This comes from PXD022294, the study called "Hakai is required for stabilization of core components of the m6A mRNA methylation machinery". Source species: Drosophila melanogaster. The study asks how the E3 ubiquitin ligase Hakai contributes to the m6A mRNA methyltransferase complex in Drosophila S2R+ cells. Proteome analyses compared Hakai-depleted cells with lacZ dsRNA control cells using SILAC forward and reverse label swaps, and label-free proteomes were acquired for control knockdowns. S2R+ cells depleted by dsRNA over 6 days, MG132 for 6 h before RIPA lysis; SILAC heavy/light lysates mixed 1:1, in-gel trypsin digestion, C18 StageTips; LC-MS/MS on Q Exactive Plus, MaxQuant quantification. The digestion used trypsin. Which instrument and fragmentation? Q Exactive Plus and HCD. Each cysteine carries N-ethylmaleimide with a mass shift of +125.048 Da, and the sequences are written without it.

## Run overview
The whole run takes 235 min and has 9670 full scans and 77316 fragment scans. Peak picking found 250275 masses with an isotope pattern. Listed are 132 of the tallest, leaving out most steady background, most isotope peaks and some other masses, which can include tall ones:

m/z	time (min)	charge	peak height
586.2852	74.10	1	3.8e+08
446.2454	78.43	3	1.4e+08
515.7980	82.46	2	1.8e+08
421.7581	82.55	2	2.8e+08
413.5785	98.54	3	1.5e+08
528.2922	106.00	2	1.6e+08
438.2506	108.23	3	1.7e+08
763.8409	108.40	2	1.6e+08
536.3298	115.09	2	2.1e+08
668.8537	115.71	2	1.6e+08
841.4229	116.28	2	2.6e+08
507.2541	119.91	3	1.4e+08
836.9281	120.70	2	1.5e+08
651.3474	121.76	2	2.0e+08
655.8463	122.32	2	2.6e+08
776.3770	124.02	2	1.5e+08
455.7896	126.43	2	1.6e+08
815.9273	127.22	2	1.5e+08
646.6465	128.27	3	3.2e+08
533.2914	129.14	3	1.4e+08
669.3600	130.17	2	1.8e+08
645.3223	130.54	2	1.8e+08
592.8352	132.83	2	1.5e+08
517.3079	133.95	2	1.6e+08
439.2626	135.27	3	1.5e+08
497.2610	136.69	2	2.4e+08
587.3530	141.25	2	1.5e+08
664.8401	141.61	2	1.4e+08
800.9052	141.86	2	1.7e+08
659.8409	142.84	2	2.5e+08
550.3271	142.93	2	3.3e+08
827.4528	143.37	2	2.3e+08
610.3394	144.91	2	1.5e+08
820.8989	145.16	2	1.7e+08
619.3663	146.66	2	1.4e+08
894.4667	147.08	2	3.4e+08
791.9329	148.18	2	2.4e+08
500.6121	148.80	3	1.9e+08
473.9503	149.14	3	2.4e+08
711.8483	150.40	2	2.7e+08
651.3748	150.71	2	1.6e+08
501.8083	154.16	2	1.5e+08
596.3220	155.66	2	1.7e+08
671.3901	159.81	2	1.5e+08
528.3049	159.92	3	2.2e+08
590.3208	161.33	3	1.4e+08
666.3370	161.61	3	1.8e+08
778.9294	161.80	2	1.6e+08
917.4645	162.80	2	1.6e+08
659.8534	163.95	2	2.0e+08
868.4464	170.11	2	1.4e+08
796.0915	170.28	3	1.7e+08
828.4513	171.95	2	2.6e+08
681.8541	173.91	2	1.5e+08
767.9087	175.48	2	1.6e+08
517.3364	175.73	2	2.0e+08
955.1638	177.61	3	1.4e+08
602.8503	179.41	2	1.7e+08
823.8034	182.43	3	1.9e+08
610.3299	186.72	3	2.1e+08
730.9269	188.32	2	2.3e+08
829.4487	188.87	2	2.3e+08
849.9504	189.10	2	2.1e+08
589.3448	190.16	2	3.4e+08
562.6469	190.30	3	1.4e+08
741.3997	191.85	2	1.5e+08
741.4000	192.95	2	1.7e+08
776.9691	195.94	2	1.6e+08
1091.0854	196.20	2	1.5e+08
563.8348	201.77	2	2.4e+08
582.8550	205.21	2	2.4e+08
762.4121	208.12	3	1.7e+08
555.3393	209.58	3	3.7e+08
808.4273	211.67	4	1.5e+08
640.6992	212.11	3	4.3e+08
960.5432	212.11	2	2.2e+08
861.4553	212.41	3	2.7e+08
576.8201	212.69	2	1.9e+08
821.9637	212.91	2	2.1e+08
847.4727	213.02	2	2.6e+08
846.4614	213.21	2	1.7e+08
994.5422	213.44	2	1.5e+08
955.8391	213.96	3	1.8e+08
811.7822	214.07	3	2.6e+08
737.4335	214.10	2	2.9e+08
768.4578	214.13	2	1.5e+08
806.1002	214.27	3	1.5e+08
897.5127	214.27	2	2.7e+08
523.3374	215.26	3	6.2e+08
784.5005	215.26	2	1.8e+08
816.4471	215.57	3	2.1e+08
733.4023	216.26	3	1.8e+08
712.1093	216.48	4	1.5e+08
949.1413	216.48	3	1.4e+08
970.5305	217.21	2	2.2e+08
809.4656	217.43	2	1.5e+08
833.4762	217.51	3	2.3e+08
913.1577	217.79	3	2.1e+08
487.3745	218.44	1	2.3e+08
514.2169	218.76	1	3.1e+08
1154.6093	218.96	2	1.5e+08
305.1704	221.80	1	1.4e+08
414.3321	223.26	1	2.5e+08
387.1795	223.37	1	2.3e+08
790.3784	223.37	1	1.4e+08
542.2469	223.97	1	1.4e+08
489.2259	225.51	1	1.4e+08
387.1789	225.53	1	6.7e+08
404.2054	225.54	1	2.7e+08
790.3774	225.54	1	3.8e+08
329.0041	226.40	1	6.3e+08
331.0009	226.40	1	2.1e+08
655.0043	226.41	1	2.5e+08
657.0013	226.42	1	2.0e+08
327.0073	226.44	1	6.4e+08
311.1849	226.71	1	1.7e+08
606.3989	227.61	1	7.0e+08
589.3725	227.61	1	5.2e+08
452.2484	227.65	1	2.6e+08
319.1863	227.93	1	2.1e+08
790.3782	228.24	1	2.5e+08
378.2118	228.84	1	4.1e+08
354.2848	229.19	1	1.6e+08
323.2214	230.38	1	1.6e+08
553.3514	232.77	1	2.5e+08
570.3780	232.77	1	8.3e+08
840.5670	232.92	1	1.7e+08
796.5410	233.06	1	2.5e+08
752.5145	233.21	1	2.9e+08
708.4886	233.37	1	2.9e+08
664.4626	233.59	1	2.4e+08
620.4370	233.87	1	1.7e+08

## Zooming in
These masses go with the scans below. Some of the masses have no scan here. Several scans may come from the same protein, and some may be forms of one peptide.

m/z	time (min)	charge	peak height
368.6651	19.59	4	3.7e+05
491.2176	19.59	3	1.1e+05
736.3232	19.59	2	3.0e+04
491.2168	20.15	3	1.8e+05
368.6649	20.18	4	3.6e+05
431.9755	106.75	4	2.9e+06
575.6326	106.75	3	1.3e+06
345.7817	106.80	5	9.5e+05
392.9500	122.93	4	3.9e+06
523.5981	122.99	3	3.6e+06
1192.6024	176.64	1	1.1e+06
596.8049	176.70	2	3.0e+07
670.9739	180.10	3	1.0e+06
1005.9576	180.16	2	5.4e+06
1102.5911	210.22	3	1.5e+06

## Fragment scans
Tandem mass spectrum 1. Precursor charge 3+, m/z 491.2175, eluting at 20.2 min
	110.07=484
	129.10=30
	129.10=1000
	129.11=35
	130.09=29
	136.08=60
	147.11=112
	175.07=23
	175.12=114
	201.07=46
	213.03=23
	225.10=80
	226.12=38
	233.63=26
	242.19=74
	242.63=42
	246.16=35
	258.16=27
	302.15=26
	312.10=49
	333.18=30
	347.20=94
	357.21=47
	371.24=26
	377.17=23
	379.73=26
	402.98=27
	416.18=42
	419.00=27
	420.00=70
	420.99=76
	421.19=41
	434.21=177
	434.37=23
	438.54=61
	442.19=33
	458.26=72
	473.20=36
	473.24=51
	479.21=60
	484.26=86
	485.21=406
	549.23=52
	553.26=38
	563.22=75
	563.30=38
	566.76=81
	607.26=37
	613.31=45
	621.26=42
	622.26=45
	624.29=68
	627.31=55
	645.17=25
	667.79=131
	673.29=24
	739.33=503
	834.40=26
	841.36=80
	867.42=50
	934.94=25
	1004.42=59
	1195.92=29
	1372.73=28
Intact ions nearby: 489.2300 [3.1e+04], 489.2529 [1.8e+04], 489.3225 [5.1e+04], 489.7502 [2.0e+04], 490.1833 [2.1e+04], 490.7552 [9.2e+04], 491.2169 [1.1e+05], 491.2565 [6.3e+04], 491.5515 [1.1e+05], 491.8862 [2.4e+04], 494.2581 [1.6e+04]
Possible identities:
#1 HSDKYCEHTAR [firm, 99%]
Peaks accounted for:
ion	m/z
imm(H)	110.07
imm(Y)	136.08
y1	175.12
b2	225.10
y4-H2O 2+	233.63
y4 2+	242.63
y2	246.16
y3	347.20
y6 2+	421.19
y4	484.26
prec-H2O 3+	485.21
b8 2+	563.22
y8 2+	566.76
y5	613.31
y10 2+	667.79
y6	841.36
y7	1004.42

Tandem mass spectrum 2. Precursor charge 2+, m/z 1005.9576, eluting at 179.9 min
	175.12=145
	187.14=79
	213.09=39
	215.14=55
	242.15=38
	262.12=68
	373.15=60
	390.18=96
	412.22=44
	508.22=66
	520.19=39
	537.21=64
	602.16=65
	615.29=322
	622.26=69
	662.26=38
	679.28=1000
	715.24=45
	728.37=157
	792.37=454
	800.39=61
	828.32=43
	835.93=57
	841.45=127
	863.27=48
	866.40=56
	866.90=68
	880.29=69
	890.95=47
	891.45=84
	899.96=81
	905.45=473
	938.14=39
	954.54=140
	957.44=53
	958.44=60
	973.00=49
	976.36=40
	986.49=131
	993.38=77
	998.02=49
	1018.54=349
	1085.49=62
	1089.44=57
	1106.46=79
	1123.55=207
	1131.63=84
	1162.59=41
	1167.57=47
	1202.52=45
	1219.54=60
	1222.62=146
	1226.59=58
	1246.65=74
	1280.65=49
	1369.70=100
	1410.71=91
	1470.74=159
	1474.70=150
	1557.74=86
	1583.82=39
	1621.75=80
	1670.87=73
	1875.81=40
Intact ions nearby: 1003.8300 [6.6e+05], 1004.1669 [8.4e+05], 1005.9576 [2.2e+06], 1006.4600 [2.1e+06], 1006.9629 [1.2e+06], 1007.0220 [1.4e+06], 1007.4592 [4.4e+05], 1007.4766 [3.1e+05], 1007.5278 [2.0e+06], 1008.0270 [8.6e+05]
Possible identities:
#1 FNQM[+15.9949]CDILLIGNGM[+15.9949]ER [firm, 99%]
Peaks accounted for:
ion	m/z
y1	175.12
b2	262.12
b3-NH3	373.15
b3	390.18
y4	508.22
b4-NH3	520.19
b4	537.21
y6-CH4SO	615.29
y5	622.26
y6-NH3	662.26
y6	679.28
y7-CH4SO	728.37
y7	792.37
y8-CH4SO	841.45
b6-NH3	863.27
y14-H2O 2+	866.40
y14-NH3 2+	866.90
b6	880.29
y8	905.45
y9-CH4SO	954.54
b7-NH3	976.36
b7	993.38
y9	1018.54
b8-NH3	1089.44
b8	1106.46
y10	1131.63
b9-NH3	1202.52
b9	1219.54
y11	1246.65
y12-CH4SO	1410.71
y12	1474.70
y13-CH4SO	1557.74
y13	1621.75

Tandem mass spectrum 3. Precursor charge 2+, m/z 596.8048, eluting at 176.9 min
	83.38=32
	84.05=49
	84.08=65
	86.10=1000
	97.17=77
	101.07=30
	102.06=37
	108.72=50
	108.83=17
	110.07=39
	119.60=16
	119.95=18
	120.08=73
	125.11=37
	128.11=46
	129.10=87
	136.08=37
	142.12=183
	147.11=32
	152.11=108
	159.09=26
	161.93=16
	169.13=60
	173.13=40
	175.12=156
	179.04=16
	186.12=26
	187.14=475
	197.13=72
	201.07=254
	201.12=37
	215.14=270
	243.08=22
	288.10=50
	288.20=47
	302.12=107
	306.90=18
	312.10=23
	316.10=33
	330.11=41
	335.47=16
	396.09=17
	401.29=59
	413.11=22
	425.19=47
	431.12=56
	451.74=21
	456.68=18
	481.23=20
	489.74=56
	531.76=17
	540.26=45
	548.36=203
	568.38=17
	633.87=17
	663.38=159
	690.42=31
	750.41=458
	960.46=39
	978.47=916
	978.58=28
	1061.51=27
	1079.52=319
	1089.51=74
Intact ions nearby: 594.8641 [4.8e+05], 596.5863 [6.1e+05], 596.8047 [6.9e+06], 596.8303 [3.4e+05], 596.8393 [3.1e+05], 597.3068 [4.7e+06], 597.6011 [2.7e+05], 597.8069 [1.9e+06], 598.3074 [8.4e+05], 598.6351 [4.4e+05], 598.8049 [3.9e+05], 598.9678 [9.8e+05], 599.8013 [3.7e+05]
Possible identities:
#1 LTCSDFLLR [firm, 99%]
Peaks accounted for:
ion	m/z
imm(L/I)	86.10
imm(F)	120.08
y1	175.12
a2	187.14
b2-H2O	197.13
b2	215.14
internal CS-CO	288.10
y2	288.20
internal TC-CO	302.12
internal TC-H2O	312.10
internal CS	316.10
internal TC	330.11
y3	401.29
internal CSD-H2O	413.11
b3-H2O	425.19
internal CSD	431.12
y7-NH3 2+	481.23
y7 2+	489.74
y8 2+	540.26
y4	548.36
y5	663.38
y6	750.41
y7-H2O	960.46
y7	978.47
y8-H2O	1061.51
y8	1079.52

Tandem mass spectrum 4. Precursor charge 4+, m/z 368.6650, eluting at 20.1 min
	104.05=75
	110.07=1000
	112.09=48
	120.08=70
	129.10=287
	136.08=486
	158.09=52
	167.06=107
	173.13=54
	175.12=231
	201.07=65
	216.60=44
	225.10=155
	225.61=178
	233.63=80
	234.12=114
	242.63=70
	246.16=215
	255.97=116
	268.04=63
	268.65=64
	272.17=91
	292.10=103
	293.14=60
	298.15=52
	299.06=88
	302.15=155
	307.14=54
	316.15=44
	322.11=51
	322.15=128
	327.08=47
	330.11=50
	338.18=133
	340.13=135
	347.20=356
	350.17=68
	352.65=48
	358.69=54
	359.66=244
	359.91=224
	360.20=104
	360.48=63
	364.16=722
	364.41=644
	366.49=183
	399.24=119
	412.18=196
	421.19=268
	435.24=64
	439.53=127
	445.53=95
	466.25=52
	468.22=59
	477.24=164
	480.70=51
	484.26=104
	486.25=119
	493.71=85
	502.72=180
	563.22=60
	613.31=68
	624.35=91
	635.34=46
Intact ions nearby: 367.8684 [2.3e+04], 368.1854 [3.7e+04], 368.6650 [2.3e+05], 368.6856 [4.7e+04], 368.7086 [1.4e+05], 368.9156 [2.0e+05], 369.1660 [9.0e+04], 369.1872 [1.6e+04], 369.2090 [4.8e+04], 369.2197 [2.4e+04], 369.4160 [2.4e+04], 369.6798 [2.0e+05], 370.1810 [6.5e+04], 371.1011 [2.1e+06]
Same neutral mass as scan 1, in a different charge state and at about the same time. Shared peaks include scan 1's b8 2+, y1, y2, y3, y4, y4 2+, y5 and y6 2+.
Possible identities:
#1 HSDKYCEHTAR [firm, 99%]
Peaks accounted for:
ion	m/z
imm(H)	110.07
imm(R-NH3)	112.09
imm(Y)	136.08
y1-NH3	158.09
y1	175.12
b2	225.10
b4-H2O 2+	225.61
y4-H2O 2+	233.63
y4-NH3 2+	234.12
y4 2+	242.63
y2	246.16
y5-H2O 2+	298.15
b5-H2O 2+	307.14
b5 2+	316.15
b3-H2O	322.11
b3	340.13
y3	347.20
prec-H2O 4+	364.16
prec-H2O 4+ 13C	364.41
y6-H2O 2+	412.18
y6 2+	421.19
y10 3+	445.53
y4-H2O	466.25
b4	468.22
y4	484.26
y7-H2O 2+	493.71
y7 2+	502.72
b8 2+	563.22
y5	613.31

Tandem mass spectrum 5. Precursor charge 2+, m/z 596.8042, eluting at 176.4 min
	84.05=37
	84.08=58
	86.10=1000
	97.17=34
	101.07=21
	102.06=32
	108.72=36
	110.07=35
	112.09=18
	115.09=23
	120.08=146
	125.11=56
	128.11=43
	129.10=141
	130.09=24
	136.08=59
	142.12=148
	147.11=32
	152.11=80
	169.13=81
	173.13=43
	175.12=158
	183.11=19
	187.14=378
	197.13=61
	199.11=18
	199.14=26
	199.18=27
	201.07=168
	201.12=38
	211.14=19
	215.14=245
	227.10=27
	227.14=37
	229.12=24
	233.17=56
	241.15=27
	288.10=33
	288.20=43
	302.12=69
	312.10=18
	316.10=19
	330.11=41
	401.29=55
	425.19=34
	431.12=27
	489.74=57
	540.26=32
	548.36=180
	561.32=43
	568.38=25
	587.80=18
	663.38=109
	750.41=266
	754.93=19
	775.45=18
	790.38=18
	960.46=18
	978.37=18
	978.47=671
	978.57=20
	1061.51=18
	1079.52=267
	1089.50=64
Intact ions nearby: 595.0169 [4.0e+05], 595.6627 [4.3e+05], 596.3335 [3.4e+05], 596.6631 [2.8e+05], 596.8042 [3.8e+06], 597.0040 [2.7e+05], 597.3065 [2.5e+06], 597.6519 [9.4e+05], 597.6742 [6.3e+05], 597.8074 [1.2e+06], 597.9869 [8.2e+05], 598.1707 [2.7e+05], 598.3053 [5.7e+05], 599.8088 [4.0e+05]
The same precursor as scan 3 and at about the same time. Recurring here: that scan's y3, y4, y5, y6, y7, y7 2+, y8 and y8 2+.
Possible identities:
#1 LTCSDFLLR [firm, 99%]
Peaks accounted for:
ion	m/z
imm(L/I)	86.10
imm(R-NH3)	112.09
imm(F)	120.08
y1	175.12
a2	187.14
b2-H2O	197.13
b2	215.14
internal CS-CO	288.10
y2	288.20
internal TC-CO	302.12
internal TC-H2O	312.10
internal CS	316.10
internal TC	330.11
y3	401.29
b3-H2O	425.19
internal CSD	431.12
y7 2+	489.74
y8 2+	540.26
y4	548.36
prec-H2O 2+	587.80
y5	663.38
y6	750.41
y7-H2O	960.46
y7	978.47
y8-H2O	1061.51
y8	1079.52

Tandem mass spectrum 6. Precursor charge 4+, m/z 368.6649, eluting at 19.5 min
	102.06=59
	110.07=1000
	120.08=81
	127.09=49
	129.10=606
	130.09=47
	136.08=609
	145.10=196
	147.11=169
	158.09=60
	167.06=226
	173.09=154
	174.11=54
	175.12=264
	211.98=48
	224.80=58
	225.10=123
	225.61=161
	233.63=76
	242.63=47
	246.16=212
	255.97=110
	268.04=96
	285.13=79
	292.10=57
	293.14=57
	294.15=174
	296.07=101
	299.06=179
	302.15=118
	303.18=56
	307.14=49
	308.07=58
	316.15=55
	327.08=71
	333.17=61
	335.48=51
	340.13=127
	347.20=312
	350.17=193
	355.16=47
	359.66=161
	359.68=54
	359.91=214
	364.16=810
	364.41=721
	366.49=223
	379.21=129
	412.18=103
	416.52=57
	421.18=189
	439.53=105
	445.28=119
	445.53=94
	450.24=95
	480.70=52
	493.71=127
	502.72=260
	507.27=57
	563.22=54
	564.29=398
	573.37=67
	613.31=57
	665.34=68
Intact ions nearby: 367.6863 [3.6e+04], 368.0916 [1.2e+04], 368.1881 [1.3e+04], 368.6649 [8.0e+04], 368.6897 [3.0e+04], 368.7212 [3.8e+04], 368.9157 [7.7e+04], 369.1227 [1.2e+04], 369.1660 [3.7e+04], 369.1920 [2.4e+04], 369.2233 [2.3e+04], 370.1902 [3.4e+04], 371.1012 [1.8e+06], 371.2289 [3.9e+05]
Same neutral mass as scan 1, at another charge. The peaks in common include that scan's b2, b8 2+, y1, y2, y3, y4 2+, y5 and y6 2+.
Possible identities:
#1 HSDKYCEHTAR [firm, 99%]
Peaks accounted for:
ion	m/z
imm(E)	102.06
imm(H)	110.07
imm(Y)	136.08
internal TA-CO	145.10
y1-NH3	158.09
internal TA	173.09
y3 2+	174.11
y1	175.12
b2	225.10
b4-H2O 2+	225.61
y4-H2O 2+	233.63
y4 2+	242.63
y2	246.16
b5-H2O 2+	307.14
b5 2+	316.15
y7 3+	335.48
b3	340.13
y3	347.20
prec-H2O 4+	364.16
prec-H2O 4+ 13C	364.41
y6-H2O 2+	412.18
y9 3+	416.52
y6 2+	421.18
y10 3+	445.53
y7-H2O 2+	493.71
y7 2+	502.72
b8 2+	563.22
y5	613.31

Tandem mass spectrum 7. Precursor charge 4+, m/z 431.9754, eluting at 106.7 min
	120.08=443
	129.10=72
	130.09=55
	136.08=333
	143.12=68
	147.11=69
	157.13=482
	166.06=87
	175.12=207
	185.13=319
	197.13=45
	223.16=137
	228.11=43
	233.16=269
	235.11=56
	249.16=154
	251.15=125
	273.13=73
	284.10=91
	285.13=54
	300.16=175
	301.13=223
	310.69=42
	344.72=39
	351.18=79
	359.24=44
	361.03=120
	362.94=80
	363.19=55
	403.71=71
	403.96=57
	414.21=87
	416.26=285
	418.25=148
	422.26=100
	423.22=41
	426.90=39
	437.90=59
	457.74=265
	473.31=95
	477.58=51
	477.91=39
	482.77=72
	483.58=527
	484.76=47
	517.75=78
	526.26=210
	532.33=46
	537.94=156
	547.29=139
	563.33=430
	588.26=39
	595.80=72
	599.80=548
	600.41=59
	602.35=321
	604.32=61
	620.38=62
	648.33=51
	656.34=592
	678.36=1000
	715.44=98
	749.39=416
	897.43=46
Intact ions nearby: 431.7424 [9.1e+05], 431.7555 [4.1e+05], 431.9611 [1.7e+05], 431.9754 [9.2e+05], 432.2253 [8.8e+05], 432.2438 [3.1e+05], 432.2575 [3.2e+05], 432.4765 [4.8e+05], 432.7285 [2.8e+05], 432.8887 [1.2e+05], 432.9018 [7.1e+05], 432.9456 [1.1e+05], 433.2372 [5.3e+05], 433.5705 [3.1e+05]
Possible identities:
#1 IYHLFHGLCANRR [firm, 99%]
Peaks accounted for:
ion	m/z
imm(F)	120.08
imm(Y)	136.08
y1	175.12
a2	249.16
y8 3+	351.18
y11 4+	362.94
y11 4+ 13C	363.19
y12 4+	403.71
y12 4+ 13C	403.96
b3	414.21
y10 3+	437.90
y7 2+	457.74
y11 3+	483.58
y8-NH3 2+	517.75
y8 2+	526.26
y12 3+	537.94
y9 2+	599.80
y10 2+	656.34
y7-NH3	897.43

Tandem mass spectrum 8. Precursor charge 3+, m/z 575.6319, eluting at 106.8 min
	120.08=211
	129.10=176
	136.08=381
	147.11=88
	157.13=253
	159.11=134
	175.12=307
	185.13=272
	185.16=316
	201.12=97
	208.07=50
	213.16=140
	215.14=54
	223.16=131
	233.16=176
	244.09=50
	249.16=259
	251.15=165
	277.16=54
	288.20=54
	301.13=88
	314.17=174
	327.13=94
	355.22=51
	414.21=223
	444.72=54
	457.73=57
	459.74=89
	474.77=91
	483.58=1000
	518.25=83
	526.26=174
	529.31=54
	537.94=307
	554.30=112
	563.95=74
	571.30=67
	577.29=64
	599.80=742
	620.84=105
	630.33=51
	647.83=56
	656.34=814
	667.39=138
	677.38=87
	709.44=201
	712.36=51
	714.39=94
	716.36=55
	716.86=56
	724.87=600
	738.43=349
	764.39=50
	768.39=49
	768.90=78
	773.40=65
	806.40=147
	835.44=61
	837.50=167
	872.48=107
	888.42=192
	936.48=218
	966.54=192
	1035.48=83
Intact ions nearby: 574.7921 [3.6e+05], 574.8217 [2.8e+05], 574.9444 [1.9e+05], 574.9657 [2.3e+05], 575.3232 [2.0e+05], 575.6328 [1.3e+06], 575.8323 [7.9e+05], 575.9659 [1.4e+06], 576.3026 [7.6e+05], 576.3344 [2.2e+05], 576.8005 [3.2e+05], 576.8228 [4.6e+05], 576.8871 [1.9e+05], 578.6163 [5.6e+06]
The same neutral mass as scan 7, in a different charge state and at about the same time. The peaks in common include that scan's b3, y1, y7 2+, y8 2+, y9 2+, y10 2+, y11 3+ and y12 3+.
Possible identities:
#1 IYHLFHGLCANRR [firm, 99%]
Peaks accounted for:
ion	m/z
imm(F)	120.08
imm(Y)	136.08
y1	175.12
a2	249.16
b2	277.16
b3	414.21
y7 2+	457.73
y11 3+	483.58
y8 2+	526.26
y12 3+	537.94
y9 2+	599.80
y10-NH3 2+	647.83
y10 2+	656.34
y11-NH3 2+	716.36
y11-NH3 2+ 13C	716.86
y11 2+	724.87
y12 2+	806.40
Likely co-fragmented peptide: ALEVAIEHIR (2+), giving b2 185.13, y2 288.20, b3 314.17, y4 554.30, y5 667.39, y6 738.43, y7 837.50, y8 966.54

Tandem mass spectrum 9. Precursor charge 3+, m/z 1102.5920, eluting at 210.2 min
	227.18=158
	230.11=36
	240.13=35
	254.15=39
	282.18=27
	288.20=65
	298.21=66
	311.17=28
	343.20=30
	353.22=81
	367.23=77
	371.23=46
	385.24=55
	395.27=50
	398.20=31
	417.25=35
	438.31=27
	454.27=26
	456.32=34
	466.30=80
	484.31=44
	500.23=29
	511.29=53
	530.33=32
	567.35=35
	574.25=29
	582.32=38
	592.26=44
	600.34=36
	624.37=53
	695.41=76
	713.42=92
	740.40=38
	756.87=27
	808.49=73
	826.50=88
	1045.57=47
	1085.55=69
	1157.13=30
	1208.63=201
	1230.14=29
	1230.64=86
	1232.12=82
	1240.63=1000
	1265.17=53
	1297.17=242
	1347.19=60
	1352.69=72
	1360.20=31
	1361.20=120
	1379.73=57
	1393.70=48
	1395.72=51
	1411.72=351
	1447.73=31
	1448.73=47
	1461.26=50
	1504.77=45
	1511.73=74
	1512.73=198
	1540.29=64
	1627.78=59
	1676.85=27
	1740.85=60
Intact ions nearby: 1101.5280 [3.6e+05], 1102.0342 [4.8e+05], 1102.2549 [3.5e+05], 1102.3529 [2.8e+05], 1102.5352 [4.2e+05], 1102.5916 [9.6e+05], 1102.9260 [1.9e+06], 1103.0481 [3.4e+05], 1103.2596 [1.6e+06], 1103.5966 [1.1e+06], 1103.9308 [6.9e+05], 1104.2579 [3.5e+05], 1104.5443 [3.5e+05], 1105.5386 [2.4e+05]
Possible identities:
#1 ILASVTQLPNVSTQILSM[+15.9949]YGQGSNEKLEIR [good, 90%]
Peaks accounted for:
ion	m/z
b2	227.18
internal TQ	230.11
y2	288.20
b3	298.21
internal PNV	311.17
internal TQL	343.20
internal EKL-H2O	353.22
b4-H2O	367.23
internal EKL	371.23
b4	385.24
internal PNVS	398.20
y3	417.25
a5	456.32
b5-H2O	466.30
b5	484.31
y4	530.33
b6-H2O	567.35
b7-H2O	695.41
b7	713.42
b8-H2O	808.49
b8	826.50
y9	1045.57
y19 2+	1085.55
y22-CH4SO 2+	1208.63
y11	1230.64
y22-NH3 2+	1232.12
y22 2+	1240.63
y23-CH4SO 2+	1265.17
y23 2+	1297.17
y24-NH3 2+	1352.69
y24 2+	1361.20
y25-CH4SO 2+	1379.73
y12	1393.70
y25 2+	1411.72
y26 2+	1461.26
y27 2+	1504.77
y28 2+	1540.29
y14	1627.78
y15	1740.85

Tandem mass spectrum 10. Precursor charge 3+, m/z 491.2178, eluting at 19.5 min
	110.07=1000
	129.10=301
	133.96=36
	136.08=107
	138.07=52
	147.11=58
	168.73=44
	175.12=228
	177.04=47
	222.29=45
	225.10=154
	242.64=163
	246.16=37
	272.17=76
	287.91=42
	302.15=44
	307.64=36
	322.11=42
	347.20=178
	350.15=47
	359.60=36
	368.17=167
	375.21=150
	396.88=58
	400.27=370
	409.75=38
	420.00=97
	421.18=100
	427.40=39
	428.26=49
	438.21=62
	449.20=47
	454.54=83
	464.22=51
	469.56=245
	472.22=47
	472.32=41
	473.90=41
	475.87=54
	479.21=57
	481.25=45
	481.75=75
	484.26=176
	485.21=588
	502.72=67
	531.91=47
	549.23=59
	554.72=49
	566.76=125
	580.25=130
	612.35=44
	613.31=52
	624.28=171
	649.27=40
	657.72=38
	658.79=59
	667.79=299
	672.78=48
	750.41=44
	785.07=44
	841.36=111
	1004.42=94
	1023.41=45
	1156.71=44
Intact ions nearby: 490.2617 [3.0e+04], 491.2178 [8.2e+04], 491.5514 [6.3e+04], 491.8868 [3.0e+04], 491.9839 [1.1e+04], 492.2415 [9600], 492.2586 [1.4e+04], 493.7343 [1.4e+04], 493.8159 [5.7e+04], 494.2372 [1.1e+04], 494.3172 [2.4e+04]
The same neutral mass as scan 4, in a different charge state. Recurring here: scan 4's y1, y2, y3, y4, y4 2+, y5, y6 2+ and y7 2+.
Possible identities:
#1 HSDKYCEHTAR [firm, 99%]
Peaks accounted for:
ion	m/z
imm(H)	110.07
imm(Y)	136.08
y1	175.12
b2	225.10
y4 2+	242.64
y2	246.16
b3-H2O	322.11
y3	347.20
y6 2+	421.18
y4	484.26
prec-H2O 3+	485.21
y7 2+	502.72
y8 2+	566.76
y5	613.31
y9 2+	624.28
b10 2+	649.27
y10-H2O 2+	658.79
y10 2+	667.79
y6	841.36
y7	1004.42

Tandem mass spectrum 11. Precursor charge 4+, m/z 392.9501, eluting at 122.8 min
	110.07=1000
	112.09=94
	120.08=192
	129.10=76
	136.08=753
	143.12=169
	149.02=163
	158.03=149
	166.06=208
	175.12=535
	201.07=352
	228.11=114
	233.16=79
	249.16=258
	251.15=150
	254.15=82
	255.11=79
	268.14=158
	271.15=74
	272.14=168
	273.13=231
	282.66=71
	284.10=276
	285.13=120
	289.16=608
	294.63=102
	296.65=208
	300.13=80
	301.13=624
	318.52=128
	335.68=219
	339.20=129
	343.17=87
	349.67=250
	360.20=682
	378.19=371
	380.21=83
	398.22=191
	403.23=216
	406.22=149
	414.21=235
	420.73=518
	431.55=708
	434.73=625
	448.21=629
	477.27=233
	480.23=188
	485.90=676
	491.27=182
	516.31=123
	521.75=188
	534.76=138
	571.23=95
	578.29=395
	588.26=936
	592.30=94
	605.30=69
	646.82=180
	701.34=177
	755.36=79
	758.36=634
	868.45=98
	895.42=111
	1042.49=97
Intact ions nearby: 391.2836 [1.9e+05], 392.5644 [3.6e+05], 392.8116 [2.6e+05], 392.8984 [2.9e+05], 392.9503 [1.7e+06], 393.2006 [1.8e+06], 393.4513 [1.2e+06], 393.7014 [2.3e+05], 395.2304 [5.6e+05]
Against scan 7, this peptide measures about 156.10 Da lighter. The peaks in common include that scan's b3 and y1. Moved by the same mass, divided by the ion's charge: scan 7's y8 2+ to 448.21 (y7 2+ here), y9 2+ to 521.75 (y8 2+ here), y10 2+ to 578.29 (y9 2+ here), y11 3+ to 431.55 (y10 3+ here), y12 3+ to 485.90 (y11 3+ here).
Possible identities:
#1 IYHLFHGLCANR [firm, 99%]
Peaks accounted for:
ion	m/z
imm(H)	110.07
imm(R-NH3)	112.09
imm(F)	120.08
imm(Y)	136.08
y1	175.12
a2	249.16
internal HL	251.15
b6 3+	271.15
y2-NH3	272.14
internal YH-CO	273.13
internal FH	285.13
y2	289.16
y4 2+	294.63
internal YH	301.13
y3-NH3	343.17
y3	360.20
internal HLF	398.22
b6 2+	406.22
b3	414.21
y10 3+	431.55
b7 2+	434.73
y7 2+	448.21
y11 3+	485.90
b8 2+	491.27
y8 2+	521.75
y4-NH3	571.23
y9 2+	578.29
y4	588.26
b9 2+	605.30
y10 2+	646.82
y5	701.34
y6	758.36
b7	868.45
y7	895.42
y8	1042.49

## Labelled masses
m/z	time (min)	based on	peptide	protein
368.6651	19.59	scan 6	HSDKYCEHTAR	Nup205
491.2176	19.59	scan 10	HSDKYCEHTAR	Nup205
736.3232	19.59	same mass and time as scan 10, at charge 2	HSDKYCEHTAR	Nup205
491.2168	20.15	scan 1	HSDKYCEHTAR	Nup205
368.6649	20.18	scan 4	HSDKYCEHTAR	Nup205
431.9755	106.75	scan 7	IYHLFHGLCANRR	Nup205
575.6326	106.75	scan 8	IYHLFHGLCANRR	Nup205
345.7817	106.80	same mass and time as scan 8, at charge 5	IYHLFHGLCANRR	Nup205
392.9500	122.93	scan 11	IYHLFHGLCANR	Nup205
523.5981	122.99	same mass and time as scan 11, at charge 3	IYHLFHGLCANR	Nup205
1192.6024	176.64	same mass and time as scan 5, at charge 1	LTCSDFLLR	Nup205
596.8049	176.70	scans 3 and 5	LTCSDFLLR	Nup205
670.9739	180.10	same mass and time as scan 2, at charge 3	FNQM[+15.9949]CDILLIGNGM[+15.9949]ER	Nup205
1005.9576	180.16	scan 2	FNQM[+15.9949]CDILLIGNGM[+15.9949]ER	Nup205
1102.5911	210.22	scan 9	ILASVTQLPNVSTQILSM[+15.9949]YGQGSNEKLEIR	Nup205

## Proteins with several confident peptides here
- Scans 1, 2, 3, 4, 5, 6, 7, 8, 9, 10 and 11: 6 peptides of Nuclear pore complex protein Nup205 (Nup205, Q8IQV9). These scans cover residues 920-949, 1092-1102, 1107-1119, 1130-1138 and 1180-1195 of its 2090 residues.